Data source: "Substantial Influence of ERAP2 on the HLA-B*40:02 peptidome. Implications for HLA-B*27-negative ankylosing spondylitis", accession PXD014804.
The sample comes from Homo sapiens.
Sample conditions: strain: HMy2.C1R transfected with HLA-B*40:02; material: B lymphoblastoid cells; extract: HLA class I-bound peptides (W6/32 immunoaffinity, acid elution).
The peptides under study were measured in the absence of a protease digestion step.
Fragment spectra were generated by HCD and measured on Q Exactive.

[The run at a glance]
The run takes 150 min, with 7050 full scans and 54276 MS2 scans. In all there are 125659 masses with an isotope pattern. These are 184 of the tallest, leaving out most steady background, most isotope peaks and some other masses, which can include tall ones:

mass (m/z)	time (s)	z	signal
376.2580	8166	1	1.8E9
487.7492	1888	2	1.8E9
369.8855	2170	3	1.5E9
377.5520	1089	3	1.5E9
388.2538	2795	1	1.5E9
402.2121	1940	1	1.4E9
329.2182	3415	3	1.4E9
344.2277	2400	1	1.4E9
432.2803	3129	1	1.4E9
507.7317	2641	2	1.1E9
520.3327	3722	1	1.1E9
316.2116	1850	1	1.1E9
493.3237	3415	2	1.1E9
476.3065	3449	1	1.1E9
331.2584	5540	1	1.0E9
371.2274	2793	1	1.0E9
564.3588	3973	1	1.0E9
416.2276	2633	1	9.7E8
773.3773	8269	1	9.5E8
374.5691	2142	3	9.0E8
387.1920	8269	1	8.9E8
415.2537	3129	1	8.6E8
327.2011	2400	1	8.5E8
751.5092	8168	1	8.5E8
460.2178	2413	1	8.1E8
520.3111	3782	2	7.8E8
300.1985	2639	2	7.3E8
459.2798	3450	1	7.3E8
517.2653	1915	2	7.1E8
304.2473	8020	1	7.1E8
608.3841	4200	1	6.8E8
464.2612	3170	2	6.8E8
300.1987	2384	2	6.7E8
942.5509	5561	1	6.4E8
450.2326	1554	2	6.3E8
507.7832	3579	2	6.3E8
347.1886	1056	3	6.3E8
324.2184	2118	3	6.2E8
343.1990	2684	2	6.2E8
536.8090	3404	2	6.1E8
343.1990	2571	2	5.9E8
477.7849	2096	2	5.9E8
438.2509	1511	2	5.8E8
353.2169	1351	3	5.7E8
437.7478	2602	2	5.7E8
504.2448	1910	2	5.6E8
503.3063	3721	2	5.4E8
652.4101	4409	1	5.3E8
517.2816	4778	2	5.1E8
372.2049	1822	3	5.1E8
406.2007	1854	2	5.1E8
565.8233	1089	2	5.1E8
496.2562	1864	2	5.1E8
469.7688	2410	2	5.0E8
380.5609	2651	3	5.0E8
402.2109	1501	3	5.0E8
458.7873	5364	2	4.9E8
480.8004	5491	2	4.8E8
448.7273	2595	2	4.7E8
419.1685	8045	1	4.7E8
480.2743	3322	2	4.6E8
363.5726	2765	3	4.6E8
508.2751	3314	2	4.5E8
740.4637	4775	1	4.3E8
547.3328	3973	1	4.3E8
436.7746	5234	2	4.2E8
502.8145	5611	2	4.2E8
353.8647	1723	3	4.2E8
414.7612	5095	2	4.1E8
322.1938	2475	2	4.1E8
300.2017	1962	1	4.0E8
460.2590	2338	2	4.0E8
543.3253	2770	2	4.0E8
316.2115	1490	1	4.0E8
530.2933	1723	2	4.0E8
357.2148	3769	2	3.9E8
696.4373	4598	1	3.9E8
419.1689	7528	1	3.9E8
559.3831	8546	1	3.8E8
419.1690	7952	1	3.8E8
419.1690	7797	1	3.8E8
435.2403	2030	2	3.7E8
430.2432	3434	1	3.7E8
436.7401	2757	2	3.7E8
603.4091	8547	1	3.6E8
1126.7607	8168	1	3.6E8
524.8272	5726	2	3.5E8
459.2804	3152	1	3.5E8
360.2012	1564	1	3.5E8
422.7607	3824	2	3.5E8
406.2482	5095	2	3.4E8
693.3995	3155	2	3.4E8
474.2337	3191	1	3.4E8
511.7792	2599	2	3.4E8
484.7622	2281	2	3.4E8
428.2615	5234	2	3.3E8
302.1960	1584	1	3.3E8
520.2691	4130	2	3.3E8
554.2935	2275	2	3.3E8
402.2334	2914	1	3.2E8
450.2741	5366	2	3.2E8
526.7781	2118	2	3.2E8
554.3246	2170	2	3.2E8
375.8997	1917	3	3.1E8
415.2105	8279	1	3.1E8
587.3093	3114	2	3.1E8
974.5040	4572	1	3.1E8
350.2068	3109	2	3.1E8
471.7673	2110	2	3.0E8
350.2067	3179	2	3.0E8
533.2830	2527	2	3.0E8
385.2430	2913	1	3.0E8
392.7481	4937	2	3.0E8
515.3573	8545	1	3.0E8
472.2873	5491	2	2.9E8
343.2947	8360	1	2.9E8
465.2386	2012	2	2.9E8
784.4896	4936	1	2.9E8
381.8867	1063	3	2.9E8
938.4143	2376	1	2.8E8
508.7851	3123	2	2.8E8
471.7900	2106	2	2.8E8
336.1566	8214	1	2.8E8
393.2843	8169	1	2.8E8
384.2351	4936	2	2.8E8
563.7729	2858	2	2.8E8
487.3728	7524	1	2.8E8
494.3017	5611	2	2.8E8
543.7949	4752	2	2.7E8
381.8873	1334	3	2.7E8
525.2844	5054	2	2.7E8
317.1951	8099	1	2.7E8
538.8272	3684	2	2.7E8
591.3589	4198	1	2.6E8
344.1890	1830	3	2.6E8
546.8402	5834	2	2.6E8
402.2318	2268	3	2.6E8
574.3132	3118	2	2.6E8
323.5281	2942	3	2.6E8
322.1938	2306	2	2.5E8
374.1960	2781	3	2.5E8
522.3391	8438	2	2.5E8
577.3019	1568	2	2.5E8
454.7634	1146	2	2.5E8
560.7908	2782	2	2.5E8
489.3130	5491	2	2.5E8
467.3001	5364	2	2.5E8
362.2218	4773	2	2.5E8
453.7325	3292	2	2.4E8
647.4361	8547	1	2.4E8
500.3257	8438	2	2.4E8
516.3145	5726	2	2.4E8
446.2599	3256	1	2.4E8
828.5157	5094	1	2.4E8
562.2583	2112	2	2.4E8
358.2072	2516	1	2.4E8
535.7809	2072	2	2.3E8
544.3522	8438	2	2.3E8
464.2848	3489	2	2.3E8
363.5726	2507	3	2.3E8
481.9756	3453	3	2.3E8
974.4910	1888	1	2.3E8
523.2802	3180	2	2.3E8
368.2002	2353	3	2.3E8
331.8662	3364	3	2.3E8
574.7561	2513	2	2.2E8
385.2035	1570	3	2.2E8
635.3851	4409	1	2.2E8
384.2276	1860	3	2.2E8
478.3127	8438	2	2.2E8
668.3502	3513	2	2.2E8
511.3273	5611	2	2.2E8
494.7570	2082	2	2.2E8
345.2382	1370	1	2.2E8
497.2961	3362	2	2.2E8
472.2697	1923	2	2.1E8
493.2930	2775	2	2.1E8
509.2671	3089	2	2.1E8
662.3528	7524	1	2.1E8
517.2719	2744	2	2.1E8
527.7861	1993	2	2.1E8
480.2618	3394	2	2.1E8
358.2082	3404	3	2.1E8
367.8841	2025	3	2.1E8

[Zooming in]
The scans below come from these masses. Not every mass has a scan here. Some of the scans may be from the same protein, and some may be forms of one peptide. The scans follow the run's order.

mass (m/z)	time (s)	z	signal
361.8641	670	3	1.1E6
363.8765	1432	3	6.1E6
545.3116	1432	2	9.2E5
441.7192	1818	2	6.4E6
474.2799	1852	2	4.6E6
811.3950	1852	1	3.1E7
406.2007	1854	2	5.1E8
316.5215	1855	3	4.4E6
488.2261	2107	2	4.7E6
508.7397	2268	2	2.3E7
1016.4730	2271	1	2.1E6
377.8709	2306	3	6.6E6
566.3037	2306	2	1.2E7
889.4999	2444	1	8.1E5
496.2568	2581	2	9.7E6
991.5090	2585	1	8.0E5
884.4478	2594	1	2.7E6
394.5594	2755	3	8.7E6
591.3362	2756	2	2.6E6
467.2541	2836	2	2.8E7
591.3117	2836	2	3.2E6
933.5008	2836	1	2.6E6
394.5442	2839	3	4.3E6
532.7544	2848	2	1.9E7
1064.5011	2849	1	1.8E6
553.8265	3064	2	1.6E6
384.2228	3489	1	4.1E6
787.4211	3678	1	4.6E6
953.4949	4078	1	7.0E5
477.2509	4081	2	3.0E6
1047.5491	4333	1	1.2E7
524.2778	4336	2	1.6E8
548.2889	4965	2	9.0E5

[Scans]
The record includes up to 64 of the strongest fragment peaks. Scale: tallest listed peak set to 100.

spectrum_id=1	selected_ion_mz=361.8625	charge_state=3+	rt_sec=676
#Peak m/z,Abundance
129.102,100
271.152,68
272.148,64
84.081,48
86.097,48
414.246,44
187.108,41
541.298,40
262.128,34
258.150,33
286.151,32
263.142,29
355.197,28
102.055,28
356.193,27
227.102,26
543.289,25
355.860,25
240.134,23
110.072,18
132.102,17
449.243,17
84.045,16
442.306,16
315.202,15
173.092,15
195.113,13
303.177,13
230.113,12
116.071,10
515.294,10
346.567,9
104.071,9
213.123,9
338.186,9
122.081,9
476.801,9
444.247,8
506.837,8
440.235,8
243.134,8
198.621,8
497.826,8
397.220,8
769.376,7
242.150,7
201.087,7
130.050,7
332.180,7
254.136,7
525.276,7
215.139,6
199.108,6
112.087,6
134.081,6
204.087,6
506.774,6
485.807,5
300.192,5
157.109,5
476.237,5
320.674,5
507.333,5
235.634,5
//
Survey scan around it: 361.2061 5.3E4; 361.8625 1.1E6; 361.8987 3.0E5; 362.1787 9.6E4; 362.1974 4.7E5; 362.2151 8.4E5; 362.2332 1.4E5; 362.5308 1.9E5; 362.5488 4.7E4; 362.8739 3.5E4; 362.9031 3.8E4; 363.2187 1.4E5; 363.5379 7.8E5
Candidates:
1. REKEPEKPA: fairly high, 90%
Fragment matches: 271.15 is y5^2, 272.15 is b4^2, 84.08 is Imm-K-17, 414.25 is b3, 187.11 is y2, 541.30 is y5, 286.15 is b2, 263.14 is b4-18^2, 355.20 is KEP internal, 102.06 is Imm-E, 356.19 is p-17^3, 227.10 is EP internal, 543.29 is b4, 355.86 is p-18^3, 449.24 is b7^2, 84.05 is Imm-E-18, 315.20 is y3, 515.29 is a4, 444.25 is y4, 440.24 is b7-18^2, 198.62 is b3-18^2, 397.22 is b3-17, 525.28 is b4-18, 199.11 is EP-28 internal, 112.09 is Imm-R-17, 320.67 is b5^2

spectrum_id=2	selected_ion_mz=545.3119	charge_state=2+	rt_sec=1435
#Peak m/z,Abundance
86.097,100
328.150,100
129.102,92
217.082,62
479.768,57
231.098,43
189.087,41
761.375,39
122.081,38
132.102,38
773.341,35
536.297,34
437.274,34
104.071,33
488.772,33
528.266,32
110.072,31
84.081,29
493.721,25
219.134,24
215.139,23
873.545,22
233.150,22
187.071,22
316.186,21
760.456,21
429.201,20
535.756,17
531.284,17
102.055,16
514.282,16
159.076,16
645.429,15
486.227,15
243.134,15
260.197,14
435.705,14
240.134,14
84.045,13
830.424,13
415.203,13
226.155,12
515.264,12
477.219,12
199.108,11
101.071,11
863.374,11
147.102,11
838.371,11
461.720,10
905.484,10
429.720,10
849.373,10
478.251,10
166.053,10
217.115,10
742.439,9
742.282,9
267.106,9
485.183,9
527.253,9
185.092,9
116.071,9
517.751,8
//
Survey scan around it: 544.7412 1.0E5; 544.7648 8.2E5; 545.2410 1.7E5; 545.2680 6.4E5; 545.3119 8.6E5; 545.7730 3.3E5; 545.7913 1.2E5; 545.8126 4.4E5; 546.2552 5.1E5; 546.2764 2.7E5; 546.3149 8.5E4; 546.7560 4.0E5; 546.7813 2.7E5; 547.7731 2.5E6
Candidates:
1. SELDKKEKI: high, 99%
Fragment matches: 86.10 is Imm-L/I, 217.08 is b2, 479.77 is b8^2, 189.09 is a2, 132.10 is y1, 437.27 is y7^2, 84.08 is Imm-K-17, 873.55 is y7, 760.46 is y6, 102.06 is Imm-E, 645.43 is y5, 260.20 is y2, 84.05 is Imm-E-18, 830.42 is b7, 742.44 is y6-18

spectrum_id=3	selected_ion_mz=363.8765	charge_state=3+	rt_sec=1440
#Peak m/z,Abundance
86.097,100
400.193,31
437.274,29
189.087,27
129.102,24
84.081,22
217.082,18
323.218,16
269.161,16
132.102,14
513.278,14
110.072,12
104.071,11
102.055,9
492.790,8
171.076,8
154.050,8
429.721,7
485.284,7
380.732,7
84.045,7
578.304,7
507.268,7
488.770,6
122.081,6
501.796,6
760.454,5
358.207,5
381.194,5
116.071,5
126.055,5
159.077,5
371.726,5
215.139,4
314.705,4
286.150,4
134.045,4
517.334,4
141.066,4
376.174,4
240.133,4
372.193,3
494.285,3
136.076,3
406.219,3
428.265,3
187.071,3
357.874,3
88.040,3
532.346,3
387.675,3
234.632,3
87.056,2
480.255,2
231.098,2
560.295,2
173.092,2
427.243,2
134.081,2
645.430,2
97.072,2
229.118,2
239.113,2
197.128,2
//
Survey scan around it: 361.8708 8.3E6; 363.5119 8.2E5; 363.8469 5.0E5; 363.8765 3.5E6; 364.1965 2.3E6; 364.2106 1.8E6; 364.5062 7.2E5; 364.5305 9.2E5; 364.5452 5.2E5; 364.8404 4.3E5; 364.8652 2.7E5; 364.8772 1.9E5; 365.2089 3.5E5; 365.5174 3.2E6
Same neutral mass as scan 2, at another charge and at about the same time. The peaks in common include scan 2's b2, y1, y5, y6 and y7^2.
Candidates:
1. SELDKKEKI: high, 99%
Fragment matches: 86.10 is Imm-L/I, 437.27 is y7^2, 189.09 is a2, 84.08 is Imm-K-17, 217.08 is b2, 323.22 is y5^2, 132.10 is y1, 102.06 is Imm-E, 492.79 is y8-18^2, 380.73 is y6^2, 84.05 is Imm-E-18, 501.80 is y8^2, 760.45 is y6, 371.73 is y6-18^2, 314.71 is y5-17^2, 517.33 is y4, 428.27 is y7-18^2, 357.87 is p-18^3, 88.04 is Imm-D, 645.43 is y5, 229.12 is LD internal
Further peaks fit a co-eluting peptide: RENIATHHL (3+, m/z 364.20): 269.16 is y2, 286.15 is b2, 400.19 is b3, 406.22 is y3, 507.27 is y4, 513.28 is b4, 578.30 is y5

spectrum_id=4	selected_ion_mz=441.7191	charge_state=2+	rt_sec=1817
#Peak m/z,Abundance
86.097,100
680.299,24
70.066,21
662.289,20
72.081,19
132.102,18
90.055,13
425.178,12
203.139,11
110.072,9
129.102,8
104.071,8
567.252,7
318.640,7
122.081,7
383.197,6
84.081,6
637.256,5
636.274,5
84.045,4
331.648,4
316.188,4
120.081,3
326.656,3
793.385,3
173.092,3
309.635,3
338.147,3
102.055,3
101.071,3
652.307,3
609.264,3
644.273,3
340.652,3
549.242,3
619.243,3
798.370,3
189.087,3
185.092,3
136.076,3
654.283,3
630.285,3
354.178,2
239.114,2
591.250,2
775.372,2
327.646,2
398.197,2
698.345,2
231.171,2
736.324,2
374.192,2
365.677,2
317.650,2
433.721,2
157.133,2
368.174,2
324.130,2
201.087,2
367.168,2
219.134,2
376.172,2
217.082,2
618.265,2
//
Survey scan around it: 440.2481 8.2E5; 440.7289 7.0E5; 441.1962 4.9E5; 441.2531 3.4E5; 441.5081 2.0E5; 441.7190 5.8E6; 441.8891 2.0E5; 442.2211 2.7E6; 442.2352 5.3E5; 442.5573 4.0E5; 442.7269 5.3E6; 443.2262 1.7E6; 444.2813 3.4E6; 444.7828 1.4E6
Candidates:
1. GEHTPSALA: fairly high, 85%
Fragment matches: 86.10 is Imm-L/I, 680.30 is b7, 70.07 is Imm-P, 662.29 is b7-18, 90.06 is y1, 425.18 is b4, 203.14 is y2, 110.07 is Imm-H, 84.05 is Imm-E-18, 331.65 is b7-18^2, 793.39 is b8, 102.06 is Imm-E, 652.31 is a7, 609.26 is b6, 340.65 is b7^2, 185.09 is PS internal, 239.11 is HT internal, 591.25 is b6-18, 775.37 is b8-18, 324.13 is b3

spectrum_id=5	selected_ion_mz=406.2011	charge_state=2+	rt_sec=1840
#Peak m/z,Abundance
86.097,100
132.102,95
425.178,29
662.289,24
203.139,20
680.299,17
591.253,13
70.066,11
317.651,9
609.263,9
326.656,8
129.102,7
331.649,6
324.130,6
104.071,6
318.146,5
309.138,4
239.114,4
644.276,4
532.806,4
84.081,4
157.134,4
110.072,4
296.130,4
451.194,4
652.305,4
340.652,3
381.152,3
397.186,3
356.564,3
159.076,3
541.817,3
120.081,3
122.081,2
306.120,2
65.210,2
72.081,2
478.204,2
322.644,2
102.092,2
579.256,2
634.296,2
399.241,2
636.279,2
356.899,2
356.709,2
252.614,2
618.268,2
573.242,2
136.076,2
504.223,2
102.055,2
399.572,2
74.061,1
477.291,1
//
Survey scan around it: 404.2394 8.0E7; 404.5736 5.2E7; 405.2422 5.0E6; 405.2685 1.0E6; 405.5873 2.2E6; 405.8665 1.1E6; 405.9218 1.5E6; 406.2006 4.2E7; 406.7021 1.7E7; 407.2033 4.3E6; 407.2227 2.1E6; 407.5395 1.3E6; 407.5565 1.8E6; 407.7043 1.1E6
Relative to scan 4, this peptide measures about 71.04 Da lighter. Shared peaks include that scan's b3, b4, b6, b7 and b7^2. Shifted by that mass: scan 4's y2 to 132.10 (y1 here).
Candidates:
1. GEHTPSAL: fairly high, 95%
Fragment matches: 86.10 is Imm-L/I, 132.10 is y1, 425.18 is b4, 662.29 is b7-18, 203.14 is y2, 680.30 is b7, 591.25 is b6-18, 70.07 is Imm-P, 609.26 is b6, 331.65 is b7-18^2, 324.13 is b3, 239.11 is HT internal, 110.07 is Imm-H, 652.31 is a7, 340.65 is b7^2, 397.19 is a4, 159.08 is a2, 306.12 is b3-18, 252.61 is b5-18^2, 504.22 is b5-18, 102.06 is Imm-E, 74.06 is Imm-T

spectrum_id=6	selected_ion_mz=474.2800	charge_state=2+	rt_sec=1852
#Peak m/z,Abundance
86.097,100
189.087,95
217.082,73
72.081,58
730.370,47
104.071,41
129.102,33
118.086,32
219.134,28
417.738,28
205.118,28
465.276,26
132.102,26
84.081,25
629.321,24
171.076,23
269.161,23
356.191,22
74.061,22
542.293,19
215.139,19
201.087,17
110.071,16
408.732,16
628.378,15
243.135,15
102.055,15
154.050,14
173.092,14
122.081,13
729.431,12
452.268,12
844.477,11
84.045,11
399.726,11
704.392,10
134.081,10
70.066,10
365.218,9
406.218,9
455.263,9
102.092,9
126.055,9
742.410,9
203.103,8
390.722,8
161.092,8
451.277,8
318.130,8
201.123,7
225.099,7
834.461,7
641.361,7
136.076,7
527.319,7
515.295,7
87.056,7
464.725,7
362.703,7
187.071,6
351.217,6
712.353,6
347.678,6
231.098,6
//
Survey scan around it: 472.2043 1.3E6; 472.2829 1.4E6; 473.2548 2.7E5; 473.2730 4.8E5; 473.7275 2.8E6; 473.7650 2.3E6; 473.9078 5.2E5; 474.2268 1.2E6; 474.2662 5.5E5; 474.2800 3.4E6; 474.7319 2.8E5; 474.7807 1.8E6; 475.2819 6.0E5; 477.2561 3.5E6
Candidates:
1. TERKITSL: high, 98%
Fragment matches: 86.10 is Imm-L/I, 219.13 is y2, 465.28 is p-18^2, 132.10 is y1, 84.08 is Imm-K-17, 74.06 is a1, 408.73 is b7^2, 628.38 is b5, 102.06 is Imm-E, 729.43 is b6, 84.05 is Imm-E-18, 399.73 is b7-18^2, 365.22 is b6^2, 203.10 is a2, 201.12 is y2-18, 515.30 is b4, 231.10 is b2
Further peaks fit a co-eluting peptide: LEKGVNTSV (2+, m/z 473.76): 118.09 is y1, 205.12 is y2, 243.14 is b2, 527.32 is b5, 641.36 is b6, 704.39 is y7, 742.41 is b7

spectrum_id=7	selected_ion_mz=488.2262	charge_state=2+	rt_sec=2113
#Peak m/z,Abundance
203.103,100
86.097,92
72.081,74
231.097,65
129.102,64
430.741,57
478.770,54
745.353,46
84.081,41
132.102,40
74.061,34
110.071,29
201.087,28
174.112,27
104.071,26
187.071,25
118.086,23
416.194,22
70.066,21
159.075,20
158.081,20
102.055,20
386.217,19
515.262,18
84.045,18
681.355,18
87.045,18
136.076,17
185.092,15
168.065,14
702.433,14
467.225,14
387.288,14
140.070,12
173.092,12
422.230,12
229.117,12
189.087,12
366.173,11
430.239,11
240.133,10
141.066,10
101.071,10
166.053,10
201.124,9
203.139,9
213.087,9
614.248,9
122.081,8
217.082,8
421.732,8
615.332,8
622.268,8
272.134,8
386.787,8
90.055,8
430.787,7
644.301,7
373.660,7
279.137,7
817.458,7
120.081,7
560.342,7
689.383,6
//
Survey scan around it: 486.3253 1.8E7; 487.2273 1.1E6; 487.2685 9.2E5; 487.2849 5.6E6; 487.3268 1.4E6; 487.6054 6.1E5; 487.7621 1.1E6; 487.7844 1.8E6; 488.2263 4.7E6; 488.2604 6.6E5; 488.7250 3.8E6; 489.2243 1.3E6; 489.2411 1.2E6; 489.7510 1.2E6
Candidates:
1. TETEVHM(+15.99)L: high, 99%
Fragment matches: 203.10 is a2, 86.10 is Imm-L/I, 72.08 is Imm-V, 231.10 is b2, 745.35 is y6, 132.10 is y1, 74.06 is a1, 110.07 is Imm-H, 416.19 is y3, 102.06 is Imm-E, 515.26 is y4, 84.05 is Imm-E-18, 681.36 is y6-64, 467.23 is TEVH internal, 213.09 is b2-18, 644.30 is y5, 279.14 is y2

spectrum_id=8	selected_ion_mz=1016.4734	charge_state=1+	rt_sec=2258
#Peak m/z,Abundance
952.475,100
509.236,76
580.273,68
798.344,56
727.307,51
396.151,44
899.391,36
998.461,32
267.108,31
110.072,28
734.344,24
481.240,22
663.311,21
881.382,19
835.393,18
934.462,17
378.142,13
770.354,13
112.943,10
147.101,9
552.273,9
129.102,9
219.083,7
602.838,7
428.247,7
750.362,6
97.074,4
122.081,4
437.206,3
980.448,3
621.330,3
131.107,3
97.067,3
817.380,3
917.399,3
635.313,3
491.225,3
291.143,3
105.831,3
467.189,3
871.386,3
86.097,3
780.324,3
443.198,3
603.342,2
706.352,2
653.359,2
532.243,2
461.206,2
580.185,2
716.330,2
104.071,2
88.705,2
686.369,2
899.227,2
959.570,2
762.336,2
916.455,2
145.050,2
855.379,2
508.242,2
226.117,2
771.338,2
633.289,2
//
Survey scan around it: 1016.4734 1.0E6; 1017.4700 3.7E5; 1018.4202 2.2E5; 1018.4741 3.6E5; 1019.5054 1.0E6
Candidates:
1. HEEIAM(+15.99)ATV: high, 99%
Fragment matches: 952.48 is p-64, 509.24 is b4, 580.27 is b5, 798.34 is b7, 727.31 is b6, 396.15 is b3, 899.39 is b8, 998.46 is p-18, 267.11 is b2, 110.07 is Imm-H, 734.34 is b7-64, 481.24 is a4, 663.31 is b6-64, 881.38 is b8-18, 835.39 is b8-64, 770.35 is a7, 552.27 is a5, 750.36 is y7, 437.21 is y4, 621.33 is y6, 491.23 is b4-18, 86.10 is Imm-L/I, 461.21 is EIAM(+15.99) internal, 686.37 is y7-64, 508.24 is y5

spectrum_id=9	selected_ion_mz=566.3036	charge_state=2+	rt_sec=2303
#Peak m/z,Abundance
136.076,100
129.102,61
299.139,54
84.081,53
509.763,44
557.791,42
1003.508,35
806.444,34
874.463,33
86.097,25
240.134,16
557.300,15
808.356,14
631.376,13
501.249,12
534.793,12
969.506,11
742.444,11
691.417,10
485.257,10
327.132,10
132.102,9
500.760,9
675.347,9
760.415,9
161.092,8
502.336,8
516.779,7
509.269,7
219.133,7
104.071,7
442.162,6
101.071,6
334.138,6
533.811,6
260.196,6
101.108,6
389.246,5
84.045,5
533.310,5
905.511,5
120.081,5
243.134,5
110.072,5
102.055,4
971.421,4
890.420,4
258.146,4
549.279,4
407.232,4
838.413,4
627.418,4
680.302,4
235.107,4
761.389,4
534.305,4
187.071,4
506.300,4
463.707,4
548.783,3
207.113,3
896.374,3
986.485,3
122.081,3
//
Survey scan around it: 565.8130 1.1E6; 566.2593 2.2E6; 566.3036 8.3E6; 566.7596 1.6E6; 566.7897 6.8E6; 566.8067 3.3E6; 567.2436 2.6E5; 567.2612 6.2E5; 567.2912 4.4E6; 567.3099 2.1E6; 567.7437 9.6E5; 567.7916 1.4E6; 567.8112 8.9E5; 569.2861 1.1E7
Candidates:
1. KENEELTRI: high, 99%
Fragment matches: 84.08 is Imm-K-17, 557.79 is p-17^2, 1003.51 is y8, 874.46 is y7, 86.10 is Imm-L/I, 240.13 is b2-18, 557.30 is p-18^2, 631.38 is y5, 132.10 is y1, 500.76 is b8^2, 760.42 is y6, 502.34 is y4, 101.11 is a1, 389.25 is y3, 84.05 is Imm-E-18, 102.06 is Imm-E, 258.15 is b2, 986.49 is y8-17

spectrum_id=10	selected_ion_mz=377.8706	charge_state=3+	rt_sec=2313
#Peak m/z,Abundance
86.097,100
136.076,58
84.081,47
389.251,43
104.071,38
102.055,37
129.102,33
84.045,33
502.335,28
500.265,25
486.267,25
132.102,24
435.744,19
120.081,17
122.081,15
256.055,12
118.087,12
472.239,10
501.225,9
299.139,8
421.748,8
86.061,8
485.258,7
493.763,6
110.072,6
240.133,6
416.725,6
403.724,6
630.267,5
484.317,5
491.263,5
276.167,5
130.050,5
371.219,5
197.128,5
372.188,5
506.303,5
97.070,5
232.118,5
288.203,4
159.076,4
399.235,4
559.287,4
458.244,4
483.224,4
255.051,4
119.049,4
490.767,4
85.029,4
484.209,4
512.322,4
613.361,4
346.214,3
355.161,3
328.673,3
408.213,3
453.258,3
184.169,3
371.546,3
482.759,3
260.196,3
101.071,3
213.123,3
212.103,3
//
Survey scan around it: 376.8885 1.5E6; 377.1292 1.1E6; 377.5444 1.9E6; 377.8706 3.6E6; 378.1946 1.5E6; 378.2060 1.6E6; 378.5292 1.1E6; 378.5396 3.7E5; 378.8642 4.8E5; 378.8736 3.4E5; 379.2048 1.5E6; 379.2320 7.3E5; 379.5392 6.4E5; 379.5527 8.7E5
The same neutral mass as scan 9, in a different charge state and at about the same time. Shared peaks include scan 9's y1, y3 and y4.
Candidates:
1. KENEELTRI: high, 99%
Fragment matches: 86.10 is Imm-L/I, 84.08 is Imm-K-17, 389.25 is y3, 102.06 is Imm-E, 84.05 is Imm-E-18, 502.34 is y4, 132.10 is y1, 501.23 is b4, 240.13 is b2-18, 630.27 is b5, 372.19 is b3, 288.20 is y2, 483.22 is b4-18, 484.21 is b4-17, 613.36 is y5-18, 355.16 is b3-17

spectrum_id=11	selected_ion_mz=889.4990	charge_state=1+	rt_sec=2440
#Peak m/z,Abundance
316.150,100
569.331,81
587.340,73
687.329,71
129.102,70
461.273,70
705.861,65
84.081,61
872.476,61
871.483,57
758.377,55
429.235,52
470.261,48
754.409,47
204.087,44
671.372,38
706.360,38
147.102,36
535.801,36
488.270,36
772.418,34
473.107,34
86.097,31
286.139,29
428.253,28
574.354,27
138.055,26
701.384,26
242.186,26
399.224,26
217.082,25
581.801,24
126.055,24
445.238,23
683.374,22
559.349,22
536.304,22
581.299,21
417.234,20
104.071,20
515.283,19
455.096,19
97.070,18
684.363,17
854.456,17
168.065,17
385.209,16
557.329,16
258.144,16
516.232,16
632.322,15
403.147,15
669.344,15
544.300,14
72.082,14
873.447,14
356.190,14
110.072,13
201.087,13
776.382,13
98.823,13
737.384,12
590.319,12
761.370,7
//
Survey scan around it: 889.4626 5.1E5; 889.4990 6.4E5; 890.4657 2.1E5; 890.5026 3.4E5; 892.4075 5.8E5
Candidates:
1. SEVIKNSL: low, 45%
2. SEVLQKSV: very low, 30%
3. SDLLGKSGI: very low, 25%
Another sequence also explains some of the peaks.
Fragment matches, assuming the first: 316.15 is b3, 461.27 is y4, 84.08 is Imm-K-17, 872.48 is p-17, 871.48 is p-18, 429.24 is b4, 671.37 is b6, 86.10 is Imm-L/I, 574.35 is y5, 217.08 is b2, 557.33 is b5, 72.08 is Imm-V
Further peaks fit a co-eluting peptide: KEGLSGDAL (1+, m/z 889.46): 258.14 is b2, 428.25 is b4, 515.28 is b5, 632.32 is y7, 687.33 is b7, 761.37 is y8

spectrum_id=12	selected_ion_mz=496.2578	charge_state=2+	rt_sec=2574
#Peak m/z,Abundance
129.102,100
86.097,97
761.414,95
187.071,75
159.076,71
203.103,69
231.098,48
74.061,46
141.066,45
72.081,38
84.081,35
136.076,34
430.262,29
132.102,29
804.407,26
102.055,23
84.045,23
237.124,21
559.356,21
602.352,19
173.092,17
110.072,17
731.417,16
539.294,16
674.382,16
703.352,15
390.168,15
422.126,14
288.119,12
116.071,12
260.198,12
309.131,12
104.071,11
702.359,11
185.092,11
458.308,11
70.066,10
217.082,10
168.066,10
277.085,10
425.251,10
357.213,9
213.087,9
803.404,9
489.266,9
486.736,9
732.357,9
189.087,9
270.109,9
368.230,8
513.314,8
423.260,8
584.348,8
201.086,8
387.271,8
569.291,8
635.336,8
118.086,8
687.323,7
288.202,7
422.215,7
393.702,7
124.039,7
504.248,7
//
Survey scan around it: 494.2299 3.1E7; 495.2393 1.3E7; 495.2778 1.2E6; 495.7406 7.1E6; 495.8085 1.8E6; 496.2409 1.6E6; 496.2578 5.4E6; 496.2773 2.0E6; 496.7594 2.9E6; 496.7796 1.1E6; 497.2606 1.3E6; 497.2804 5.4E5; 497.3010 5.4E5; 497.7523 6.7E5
Candidates:
1. TESDTAVRL: high, 99%
Fragment matches: 86.10 is Imm-L/I, 761.41 is y7, 203.10 is a2, 231.10 is b2, 74.06 is a1, 72.08 is Imm-V, 132.10 is y1, 102.06 is Imm-E, 84.05 is Imm-E-18, 559.36 is y5, 674.38 is y6, 288.12 is DTA internal, 458.31 is y4, 213.09 is b2-18, 270.11 is DTA-18 internal, 387.27 is y3, 288.20 is y2

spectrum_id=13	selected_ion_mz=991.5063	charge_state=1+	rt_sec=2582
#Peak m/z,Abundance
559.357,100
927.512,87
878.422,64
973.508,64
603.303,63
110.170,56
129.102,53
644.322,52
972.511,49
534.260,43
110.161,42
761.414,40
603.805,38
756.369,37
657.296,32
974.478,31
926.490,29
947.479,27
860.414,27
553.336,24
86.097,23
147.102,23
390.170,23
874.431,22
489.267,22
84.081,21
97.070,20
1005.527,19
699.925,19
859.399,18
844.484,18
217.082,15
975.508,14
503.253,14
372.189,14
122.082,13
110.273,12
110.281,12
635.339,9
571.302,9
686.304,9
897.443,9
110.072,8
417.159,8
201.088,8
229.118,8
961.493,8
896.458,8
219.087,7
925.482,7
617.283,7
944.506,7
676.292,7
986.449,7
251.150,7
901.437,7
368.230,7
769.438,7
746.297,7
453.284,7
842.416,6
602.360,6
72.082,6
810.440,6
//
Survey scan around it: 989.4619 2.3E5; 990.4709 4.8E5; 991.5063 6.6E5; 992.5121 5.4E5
Candidates:
1. TESDTAVRL: fairly high, 90%
Fragment matches: 559.36 is y5, 973.51 is p-18, 761.41 is y7, 974.48 is p-17, 860.41 is b8, 86.10 is Imm-L/I, 686.30 is b7-18, 842.42 is b8-18, 72.08 is Imm-V

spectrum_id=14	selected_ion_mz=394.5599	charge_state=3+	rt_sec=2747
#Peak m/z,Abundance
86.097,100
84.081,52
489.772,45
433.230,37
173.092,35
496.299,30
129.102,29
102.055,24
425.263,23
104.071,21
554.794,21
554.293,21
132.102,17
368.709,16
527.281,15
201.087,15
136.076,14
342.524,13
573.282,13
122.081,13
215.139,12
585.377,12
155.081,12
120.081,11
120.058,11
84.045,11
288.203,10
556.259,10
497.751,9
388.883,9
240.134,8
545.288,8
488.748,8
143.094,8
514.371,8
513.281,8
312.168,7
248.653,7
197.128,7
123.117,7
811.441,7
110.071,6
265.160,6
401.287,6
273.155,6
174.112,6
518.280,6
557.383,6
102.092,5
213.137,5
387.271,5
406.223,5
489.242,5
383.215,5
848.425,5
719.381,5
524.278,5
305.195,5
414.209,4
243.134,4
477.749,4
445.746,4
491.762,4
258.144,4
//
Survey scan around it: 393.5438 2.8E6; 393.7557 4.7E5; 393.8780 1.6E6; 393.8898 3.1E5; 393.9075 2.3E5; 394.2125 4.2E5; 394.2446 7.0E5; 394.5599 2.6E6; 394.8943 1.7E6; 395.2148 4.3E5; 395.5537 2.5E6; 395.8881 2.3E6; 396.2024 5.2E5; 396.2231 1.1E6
Candidates:
1. KELSDIAHRI: high, 99%
Fragment matches: 86.10 is Imm-L/I, 84.08 is Imm-K-17, 496.30 is y4, 102.06 is Imm-E, 425.26 is y3, 132.10 is y1, 573.28 is b5, 84.05 is Imm-E-18, 288.20 is y2, 556.26 is b5-17, 388.88 is p-17^3, 240.13 is b2-18, 248.65 is y4^2, 811.44 is y7, 110.07 is Imm-H, 518.28 is y9-18^2, 213.14 is y3^2, 406.22 is y7^2, 305.20 is y5^2, 258.14 is b2

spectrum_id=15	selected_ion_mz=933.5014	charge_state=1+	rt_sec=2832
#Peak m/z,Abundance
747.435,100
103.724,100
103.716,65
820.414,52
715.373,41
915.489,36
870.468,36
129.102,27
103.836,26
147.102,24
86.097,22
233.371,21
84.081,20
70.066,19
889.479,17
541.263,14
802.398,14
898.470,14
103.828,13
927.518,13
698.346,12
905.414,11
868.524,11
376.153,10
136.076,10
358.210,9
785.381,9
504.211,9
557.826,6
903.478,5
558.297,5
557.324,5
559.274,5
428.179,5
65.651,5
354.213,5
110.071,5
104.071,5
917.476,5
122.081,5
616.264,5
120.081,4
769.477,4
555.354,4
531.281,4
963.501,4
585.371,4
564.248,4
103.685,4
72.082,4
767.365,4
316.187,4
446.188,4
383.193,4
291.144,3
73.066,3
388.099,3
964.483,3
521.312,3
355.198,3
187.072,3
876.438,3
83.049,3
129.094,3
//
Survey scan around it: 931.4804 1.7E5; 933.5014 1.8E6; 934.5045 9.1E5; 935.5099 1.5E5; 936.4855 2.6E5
Candidates:
1. GESATLRSL: high, 98%
Fragment matches: 747.44 is y7, 715.37 is b7, 915.49 is p-18, 86.10 is Imm-L/I, 541.26 is b6-18, 802.40 is b8, 698.35 is b7-17, 785.38 is b8-17, 559.27 is b6, 428.18 is b5-18, 531.28 is a6, 446.19 is b5, 187.07 is b2

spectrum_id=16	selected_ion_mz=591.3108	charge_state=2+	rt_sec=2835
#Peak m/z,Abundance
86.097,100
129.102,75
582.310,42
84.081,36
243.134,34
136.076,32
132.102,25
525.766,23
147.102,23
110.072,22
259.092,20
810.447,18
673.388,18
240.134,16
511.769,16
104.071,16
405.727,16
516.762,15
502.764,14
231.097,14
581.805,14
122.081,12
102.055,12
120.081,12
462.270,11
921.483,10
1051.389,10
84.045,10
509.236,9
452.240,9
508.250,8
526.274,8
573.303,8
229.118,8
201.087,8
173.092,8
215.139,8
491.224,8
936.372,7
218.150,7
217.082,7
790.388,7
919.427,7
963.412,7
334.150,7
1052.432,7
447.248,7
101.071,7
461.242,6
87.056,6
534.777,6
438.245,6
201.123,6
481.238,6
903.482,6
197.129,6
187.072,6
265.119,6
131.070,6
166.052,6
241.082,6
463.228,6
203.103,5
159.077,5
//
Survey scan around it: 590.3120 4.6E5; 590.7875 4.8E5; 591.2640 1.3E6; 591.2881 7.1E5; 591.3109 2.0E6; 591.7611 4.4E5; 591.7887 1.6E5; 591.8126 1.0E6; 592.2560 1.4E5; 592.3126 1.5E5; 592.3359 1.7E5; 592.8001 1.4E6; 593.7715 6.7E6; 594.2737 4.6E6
Candidates:
1. EELHGKNLEL: high, 99%
Fragment matches: 86.10 is Imm-L/I, 582.31 is p-18^2, 84.08 is Imm-K-17, 243.13 is y2-18, 132.10 is y1, 525.77 is b9^2, 110.07 is Imm-H, 259.09 is b2, 810.45 is y7, 673.39 is y6, 405.73 is y7^2, 516.76 is b9-18^2, 231.10 is a2, 102.06 is a1, 462.27 is y8^2, 921.48 is b8, 84.05 is Imm-E-18, 509.24 is b4, 452.24 is b8-18^2, 491.22 is b4-18, 790.39 is b7-18, 461.24 is b8^2, 87.06 is Imm-N, 481.24 is a4, 241.08 is b2-18

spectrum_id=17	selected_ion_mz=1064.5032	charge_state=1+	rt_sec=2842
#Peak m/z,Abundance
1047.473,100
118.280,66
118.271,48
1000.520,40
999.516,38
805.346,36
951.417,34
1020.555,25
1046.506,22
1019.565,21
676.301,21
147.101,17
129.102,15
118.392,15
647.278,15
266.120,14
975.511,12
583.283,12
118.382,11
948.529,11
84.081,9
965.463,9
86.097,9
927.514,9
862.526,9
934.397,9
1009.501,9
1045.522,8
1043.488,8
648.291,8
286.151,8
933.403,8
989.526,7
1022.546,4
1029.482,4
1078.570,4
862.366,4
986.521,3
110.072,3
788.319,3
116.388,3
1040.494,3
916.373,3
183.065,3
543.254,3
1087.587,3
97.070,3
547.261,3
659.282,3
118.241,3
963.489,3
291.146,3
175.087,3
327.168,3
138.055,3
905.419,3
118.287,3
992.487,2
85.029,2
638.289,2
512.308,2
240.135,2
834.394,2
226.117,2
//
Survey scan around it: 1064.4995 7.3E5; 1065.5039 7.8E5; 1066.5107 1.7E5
Candidates:
1. REFNEEGAL: high, 99%
Fragment matches: 1047.47 is p-17, 805.35 is b6, 676.30 is b5, 86.10 is Imm-L/I, 286.15 is b2, 933.40 is b8, 862.37 is b7, 788.32 is b6-17, 916.37 is b8-17, 547.26 is b4, 659.28 is b5-17

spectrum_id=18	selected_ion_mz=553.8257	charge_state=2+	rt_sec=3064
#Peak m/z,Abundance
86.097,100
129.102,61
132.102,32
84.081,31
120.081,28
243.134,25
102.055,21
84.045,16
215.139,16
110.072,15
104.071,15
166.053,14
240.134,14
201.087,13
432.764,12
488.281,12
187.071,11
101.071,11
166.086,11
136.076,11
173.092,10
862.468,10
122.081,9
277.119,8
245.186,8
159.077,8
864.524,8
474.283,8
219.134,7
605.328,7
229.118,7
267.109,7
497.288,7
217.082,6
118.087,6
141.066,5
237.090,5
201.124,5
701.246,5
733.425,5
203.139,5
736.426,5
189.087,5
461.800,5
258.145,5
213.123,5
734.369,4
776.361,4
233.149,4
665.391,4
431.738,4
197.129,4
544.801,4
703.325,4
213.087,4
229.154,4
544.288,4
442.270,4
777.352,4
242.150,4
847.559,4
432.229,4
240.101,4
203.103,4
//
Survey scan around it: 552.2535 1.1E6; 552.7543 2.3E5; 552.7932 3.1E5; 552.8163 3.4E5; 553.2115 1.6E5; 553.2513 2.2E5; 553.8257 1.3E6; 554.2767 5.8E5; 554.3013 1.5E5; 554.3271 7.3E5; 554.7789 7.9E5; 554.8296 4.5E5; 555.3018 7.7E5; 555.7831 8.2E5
Candidates:
1. IEKAYEKIL: high, 99%
Fragment matches: 86.10 is Imm-L/I, 132.10 is y1, 84.08 is Imm-K-17, 243.13 is b2, 102.06 is Imm-E, 84.05 is Imm-E-18, 215.14 is a2, 432.76 is y7^2, 488.28 is b8^2, 136.08 is Imm-Y, 862.47 is b7, 245.19 is y2, 864.52 is y7, 605.33 is b5, 497.29 is y8^2, 736.43 is y6, 213.12 is b4-17^2, 734.37 is b6, 665.39 is y5, 431.74 is b7^2, 442.27 is b4

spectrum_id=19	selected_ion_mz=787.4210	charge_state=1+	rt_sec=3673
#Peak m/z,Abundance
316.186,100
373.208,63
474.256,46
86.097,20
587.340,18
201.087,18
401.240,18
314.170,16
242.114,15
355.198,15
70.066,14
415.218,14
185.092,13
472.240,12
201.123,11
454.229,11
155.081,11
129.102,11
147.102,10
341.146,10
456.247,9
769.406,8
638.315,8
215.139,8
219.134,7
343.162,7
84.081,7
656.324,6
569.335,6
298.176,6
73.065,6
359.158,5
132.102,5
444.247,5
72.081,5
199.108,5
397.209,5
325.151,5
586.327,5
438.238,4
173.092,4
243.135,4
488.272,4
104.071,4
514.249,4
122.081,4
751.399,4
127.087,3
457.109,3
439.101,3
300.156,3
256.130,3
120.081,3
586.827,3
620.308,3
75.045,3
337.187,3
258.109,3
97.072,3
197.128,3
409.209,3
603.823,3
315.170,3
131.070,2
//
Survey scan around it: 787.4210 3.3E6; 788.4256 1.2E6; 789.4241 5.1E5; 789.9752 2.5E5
Candidates:
1. AELTGPSL: high, 99%
Fragment matches: 316.19 is y3, 373.21 is y4, 474.26 is y5, 86.10 is Imm-L/I, 587.34 is y6, 201.09 is b2, 314.17 is b3, 242.11 is GPS internal, 355.20 is y4-18, 70.07 is Imm-P, 415.22 is b4, 185.09 is PS internal, 472.24 is b5, 201.12 is y2-18, 454.23 is b5-18, 155.08 is GP internal, 456.25 is y5-18, 769.41 is p-18, 638.32 is b7-18, 215.14 is LT internal, 219.13 is y2, 343.16 is TGPS internal, 656.32 is b7, 569.34 is y6-18, 298.18 is y3-18, 132.10 is y1, 444.25 is a5, 397.21 is b4-18, 173.09 is a2, 243.14 is EL internal, 127.09 is GP-28 internal, 256.13 is TGP internal, 197.13 is LT-18 internal

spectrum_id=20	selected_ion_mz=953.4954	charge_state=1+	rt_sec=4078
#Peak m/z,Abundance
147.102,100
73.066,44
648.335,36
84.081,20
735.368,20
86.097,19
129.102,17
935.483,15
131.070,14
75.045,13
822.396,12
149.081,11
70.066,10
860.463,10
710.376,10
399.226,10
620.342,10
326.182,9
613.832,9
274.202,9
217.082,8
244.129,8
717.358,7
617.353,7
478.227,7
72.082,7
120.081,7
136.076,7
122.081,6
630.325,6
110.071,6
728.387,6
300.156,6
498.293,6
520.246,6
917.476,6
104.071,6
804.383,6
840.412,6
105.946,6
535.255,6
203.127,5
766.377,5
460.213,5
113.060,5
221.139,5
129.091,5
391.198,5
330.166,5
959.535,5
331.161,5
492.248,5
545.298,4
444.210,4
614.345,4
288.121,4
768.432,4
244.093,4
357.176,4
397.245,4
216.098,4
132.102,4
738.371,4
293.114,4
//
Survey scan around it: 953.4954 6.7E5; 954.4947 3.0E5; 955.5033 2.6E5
Candidates:
1. KDFSGLSSL: high, 99%
Fragment matches: 648.34 is b6, 84.08 is Imm-K-17, 735.37 is b7, 86.10 is Imm-L/I, 935.48 is p-18, 822.40 is b8, 710.38 is y7, 620.34 is a6, 244.13 is b2, 717.36 is b7-18, 478.23 is b4, 120.08 is Imm-F, 630.33 is b6-18, 804.38 is b8-18, 535.26 is b5, 460.21 is b4-18, 391.20 is b3, 545.30 is y6-18, 132.10 is y1

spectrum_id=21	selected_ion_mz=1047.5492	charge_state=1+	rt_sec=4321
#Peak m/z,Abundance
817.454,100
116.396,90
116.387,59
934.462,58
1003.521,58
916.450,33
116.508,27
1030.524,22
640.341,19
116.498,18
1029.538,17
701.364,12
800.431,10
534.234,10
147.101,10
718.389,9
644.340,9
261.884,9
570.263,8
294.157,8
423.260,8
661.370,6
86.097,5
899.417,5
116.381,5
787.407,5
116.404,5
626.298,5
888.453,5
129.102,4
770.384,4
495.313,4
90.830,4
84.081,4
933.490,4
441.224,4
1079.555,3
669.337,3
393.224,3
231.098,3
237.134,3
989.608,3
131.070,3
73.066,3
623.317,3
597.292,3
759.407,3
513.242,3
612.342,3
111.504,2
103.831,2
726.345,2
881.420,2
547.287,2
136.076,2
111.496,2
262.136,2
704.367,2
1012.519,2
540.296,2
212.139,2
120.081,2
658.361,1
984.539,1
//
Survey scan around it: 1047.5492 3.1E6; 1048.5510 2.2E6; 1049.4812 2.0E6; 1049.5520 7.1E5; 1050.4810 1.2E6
Candidates:
1. TEVGPRFEL: high, 99%
Fragment matches: 817.45 is y7, 916.45 is b8, 1030.52 is p-17, 640.34 is b6, 1029.54 is p-18, 701.36 is y6-17, 800.43 is y7-17, 718.39 is y6, 644.34 is y5-17, 661.37 is y5, 86.10 is Imm-L/I, 899.42 is b8-17, 787.41 is b7, 888.45 is a8, 770.38 is b7-17, 231.10 is b2, 623.32 is b6-17, 612.34 is a6, 547.29 is y4-17, 120.08 is Imm-F

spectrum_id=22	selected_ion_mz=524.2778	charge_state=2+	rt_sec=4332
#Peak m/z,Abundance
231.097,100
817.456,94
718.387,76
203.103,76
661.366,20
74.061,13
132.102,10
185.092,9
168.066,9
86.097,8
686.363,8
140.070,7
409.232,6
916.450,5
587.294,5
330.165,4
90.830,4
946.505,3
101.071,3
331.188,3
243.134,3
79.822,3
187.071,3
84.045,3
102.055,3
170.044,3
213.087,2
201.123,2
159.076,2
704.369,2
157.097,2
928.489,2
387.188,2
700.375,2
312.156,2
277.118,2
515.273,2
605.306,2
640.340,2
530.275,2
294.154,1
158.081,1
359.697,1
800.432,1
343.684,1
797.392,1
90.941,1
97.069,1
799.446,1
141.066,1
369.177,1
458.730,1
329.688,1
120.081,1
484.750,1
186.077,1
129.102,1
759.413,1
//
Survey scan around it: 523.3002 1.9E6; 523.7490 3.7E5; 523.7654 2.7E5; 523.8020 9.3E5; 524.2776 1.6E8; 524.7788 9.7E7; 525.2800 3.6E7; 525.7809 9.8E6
Same neutral mass as scan 21, in a different charge state and at about the same time. Shared peaks include scan 21's b2, b6, b8, y5, y6 and y7.
Candidates:
1. TEVGPRFEL: high, 99%
Fragment matches: 231.10 is b2, 817.46 is y7, 718.39 is y6, 203.10 is a2, 661.37 is y5, 74.06 is a1, 132.10 is y1, 86.10 is Imm-L/I, 409.23 is y7^2, 916.45 is b8, 330.17 is b3, 946.51 is y8, 331.19 is y5^2, 243.13 is y2-18, 84.05 is Imm-E-18, 102.06 is Imm-E, 213.09 is b2-18, 157.10 is VG internal, 928.49 is y8-18, 387.19 is b4, 700.38 is y6-18, 312.16 is b3-18, 277.12 is FE internal, 515.27 is p-18^2, 640.34 is b6, 530.28 is PRFE internal, 359.70 is y6^2, 800.43 is y7-17, 799.45 is y7-18, 369.18 is b4-18, 458.73 is b8^2, 120.08 is Imm-F, 129.10 is VG-28 internal

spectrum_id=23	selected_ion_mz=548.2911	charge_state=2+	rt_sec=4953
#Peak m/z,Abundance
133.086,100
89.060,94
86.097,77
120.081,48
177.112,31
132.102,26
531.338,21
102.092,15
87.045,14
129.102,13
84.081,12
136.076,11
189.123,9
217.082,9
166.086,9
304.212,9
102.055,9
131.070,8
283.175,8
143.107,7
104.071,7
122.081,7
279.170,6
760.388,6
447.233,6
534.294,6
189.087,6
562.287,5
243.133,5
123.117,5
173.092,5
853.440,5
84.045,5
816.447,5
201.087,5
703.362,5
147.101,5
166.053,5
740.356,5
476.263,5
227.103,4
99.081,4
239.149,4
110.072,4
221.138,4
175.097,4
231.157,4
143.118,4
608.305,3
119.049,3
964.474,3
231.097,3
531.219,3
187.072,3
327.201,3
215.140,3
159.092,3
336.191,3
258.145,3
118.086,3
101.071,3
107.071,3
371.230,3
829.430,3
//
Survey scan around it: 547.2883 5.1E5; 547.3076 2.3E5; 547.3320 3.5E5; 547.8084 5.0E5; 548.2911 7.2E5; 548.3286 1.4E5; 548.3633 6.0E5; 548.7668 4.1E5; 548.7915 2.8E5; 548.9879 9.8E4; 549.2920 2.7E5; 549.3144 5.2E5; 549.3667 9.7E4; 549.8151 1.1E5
Candidates:
1. KELYPEFGL: high, 99%
Fragment matches: 86.10 is Imm-L/I, 120.08 is Imm-F, 132.10 is y1, 84.08 is Imm-K-17, 136.08 is Imm-Y, 189.12 is y2, 102.06 is Imm-E, 760.39 is b6, 534.29 is b4, 562.29 is y5, 84.05 is Imm-E-18, 964.47 is b8, 336.19 is y3, 258.15 is b2, 371.23 is b3

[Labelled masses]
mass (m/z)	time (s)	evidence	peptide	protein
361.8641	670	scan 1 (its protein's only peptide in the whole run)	REKEPEKPA	SMAP1 (rests on one peptide)
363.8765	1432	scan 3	SELDKKEKI	PMM1
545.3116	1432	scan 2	SELDKKEKI	PMM1
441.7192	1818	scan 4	GEHTPSALA	ALDOA
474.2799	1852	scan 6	TERKITSL	UVRAG
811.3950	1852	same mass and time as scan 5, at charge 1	GEHTPSAL	ALDOA
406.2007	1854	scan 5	GEHTPSAL	ALDOA
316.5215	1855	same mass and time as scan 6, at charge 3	TERKITSL	UVRAG
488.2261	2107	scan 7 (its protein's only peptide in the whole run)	TETEVHM(+15.99)L	RIOX1 (rests on one peptide)
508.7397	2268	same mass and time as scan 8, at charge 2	HEEIAM(+15.99)ATV	ALDOA
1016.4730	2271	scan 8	HEEIAM(+15.99)ATV	ALDOA
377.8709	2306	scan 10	KENEELTRI	TACC3
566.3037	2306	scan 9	KENEELTRI	TACC3
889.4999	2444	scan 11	SEVIKNSL (only a guess)	UVRAG, if the peptide is right
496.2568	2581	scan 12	TESDTAVRL	ROCK1
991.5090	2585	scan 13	TESDTAVRL	ROCK1
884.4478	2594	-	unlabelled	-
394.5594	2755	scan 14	KELSDIAHRI	ALDOA
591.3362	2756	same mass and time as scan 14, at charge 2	KELSDIAHRI	ALDOA
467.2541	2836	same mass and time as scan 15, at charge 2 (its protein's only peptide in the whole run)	GESATLRSL	ZNHIT3 (rests on one peptide)
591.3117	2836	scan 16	EELHGKNLEL	TACC3
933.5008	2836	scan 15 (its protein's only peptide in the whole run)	GESATLRSL	ZNHIT3 (rests on one peptide)
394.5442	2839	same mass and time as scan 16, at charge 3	EELHGKNLEL	TACC3
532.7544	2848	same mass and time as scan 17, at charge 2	REFNEEGAL	HNRNPR
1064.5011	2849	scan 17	REFNEEGAL	HNRNPR
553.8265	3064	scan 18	IEKAYEKIL	PSMD8
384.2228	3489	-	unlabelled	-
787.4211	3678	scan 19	AELTGPSL	PASK
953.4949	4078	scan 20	KDFSGLSSL	CDCA2
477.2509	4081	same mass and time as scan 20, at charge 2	KDFSGLSSL	CDCA2
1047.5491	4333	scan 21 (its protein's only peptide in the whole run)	TEVGPRFEL	IMP4 (rests on one peptide)
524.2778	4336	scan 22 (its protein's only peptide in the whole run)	TEVGPRFEL	IMP4 (rests on one peptide)
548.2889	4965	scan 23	KELYPEFGL	SWI5

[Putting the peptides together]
- Scans 4, 5, 8 and 14: 4 peptides of Fructose-bisphosphate aldolase A (ALDOA, P04075). These scans cover residues 14-23, 155-163 and 246-254 of its 364 residues.
- Scans 9, 10 and 16: 2 peptides of Transforming acidic coiled-coil-containing protein 3 (TACC3, Q9Y6A5). These scans cover residues 663-672 and 819-827 of its 838 residues.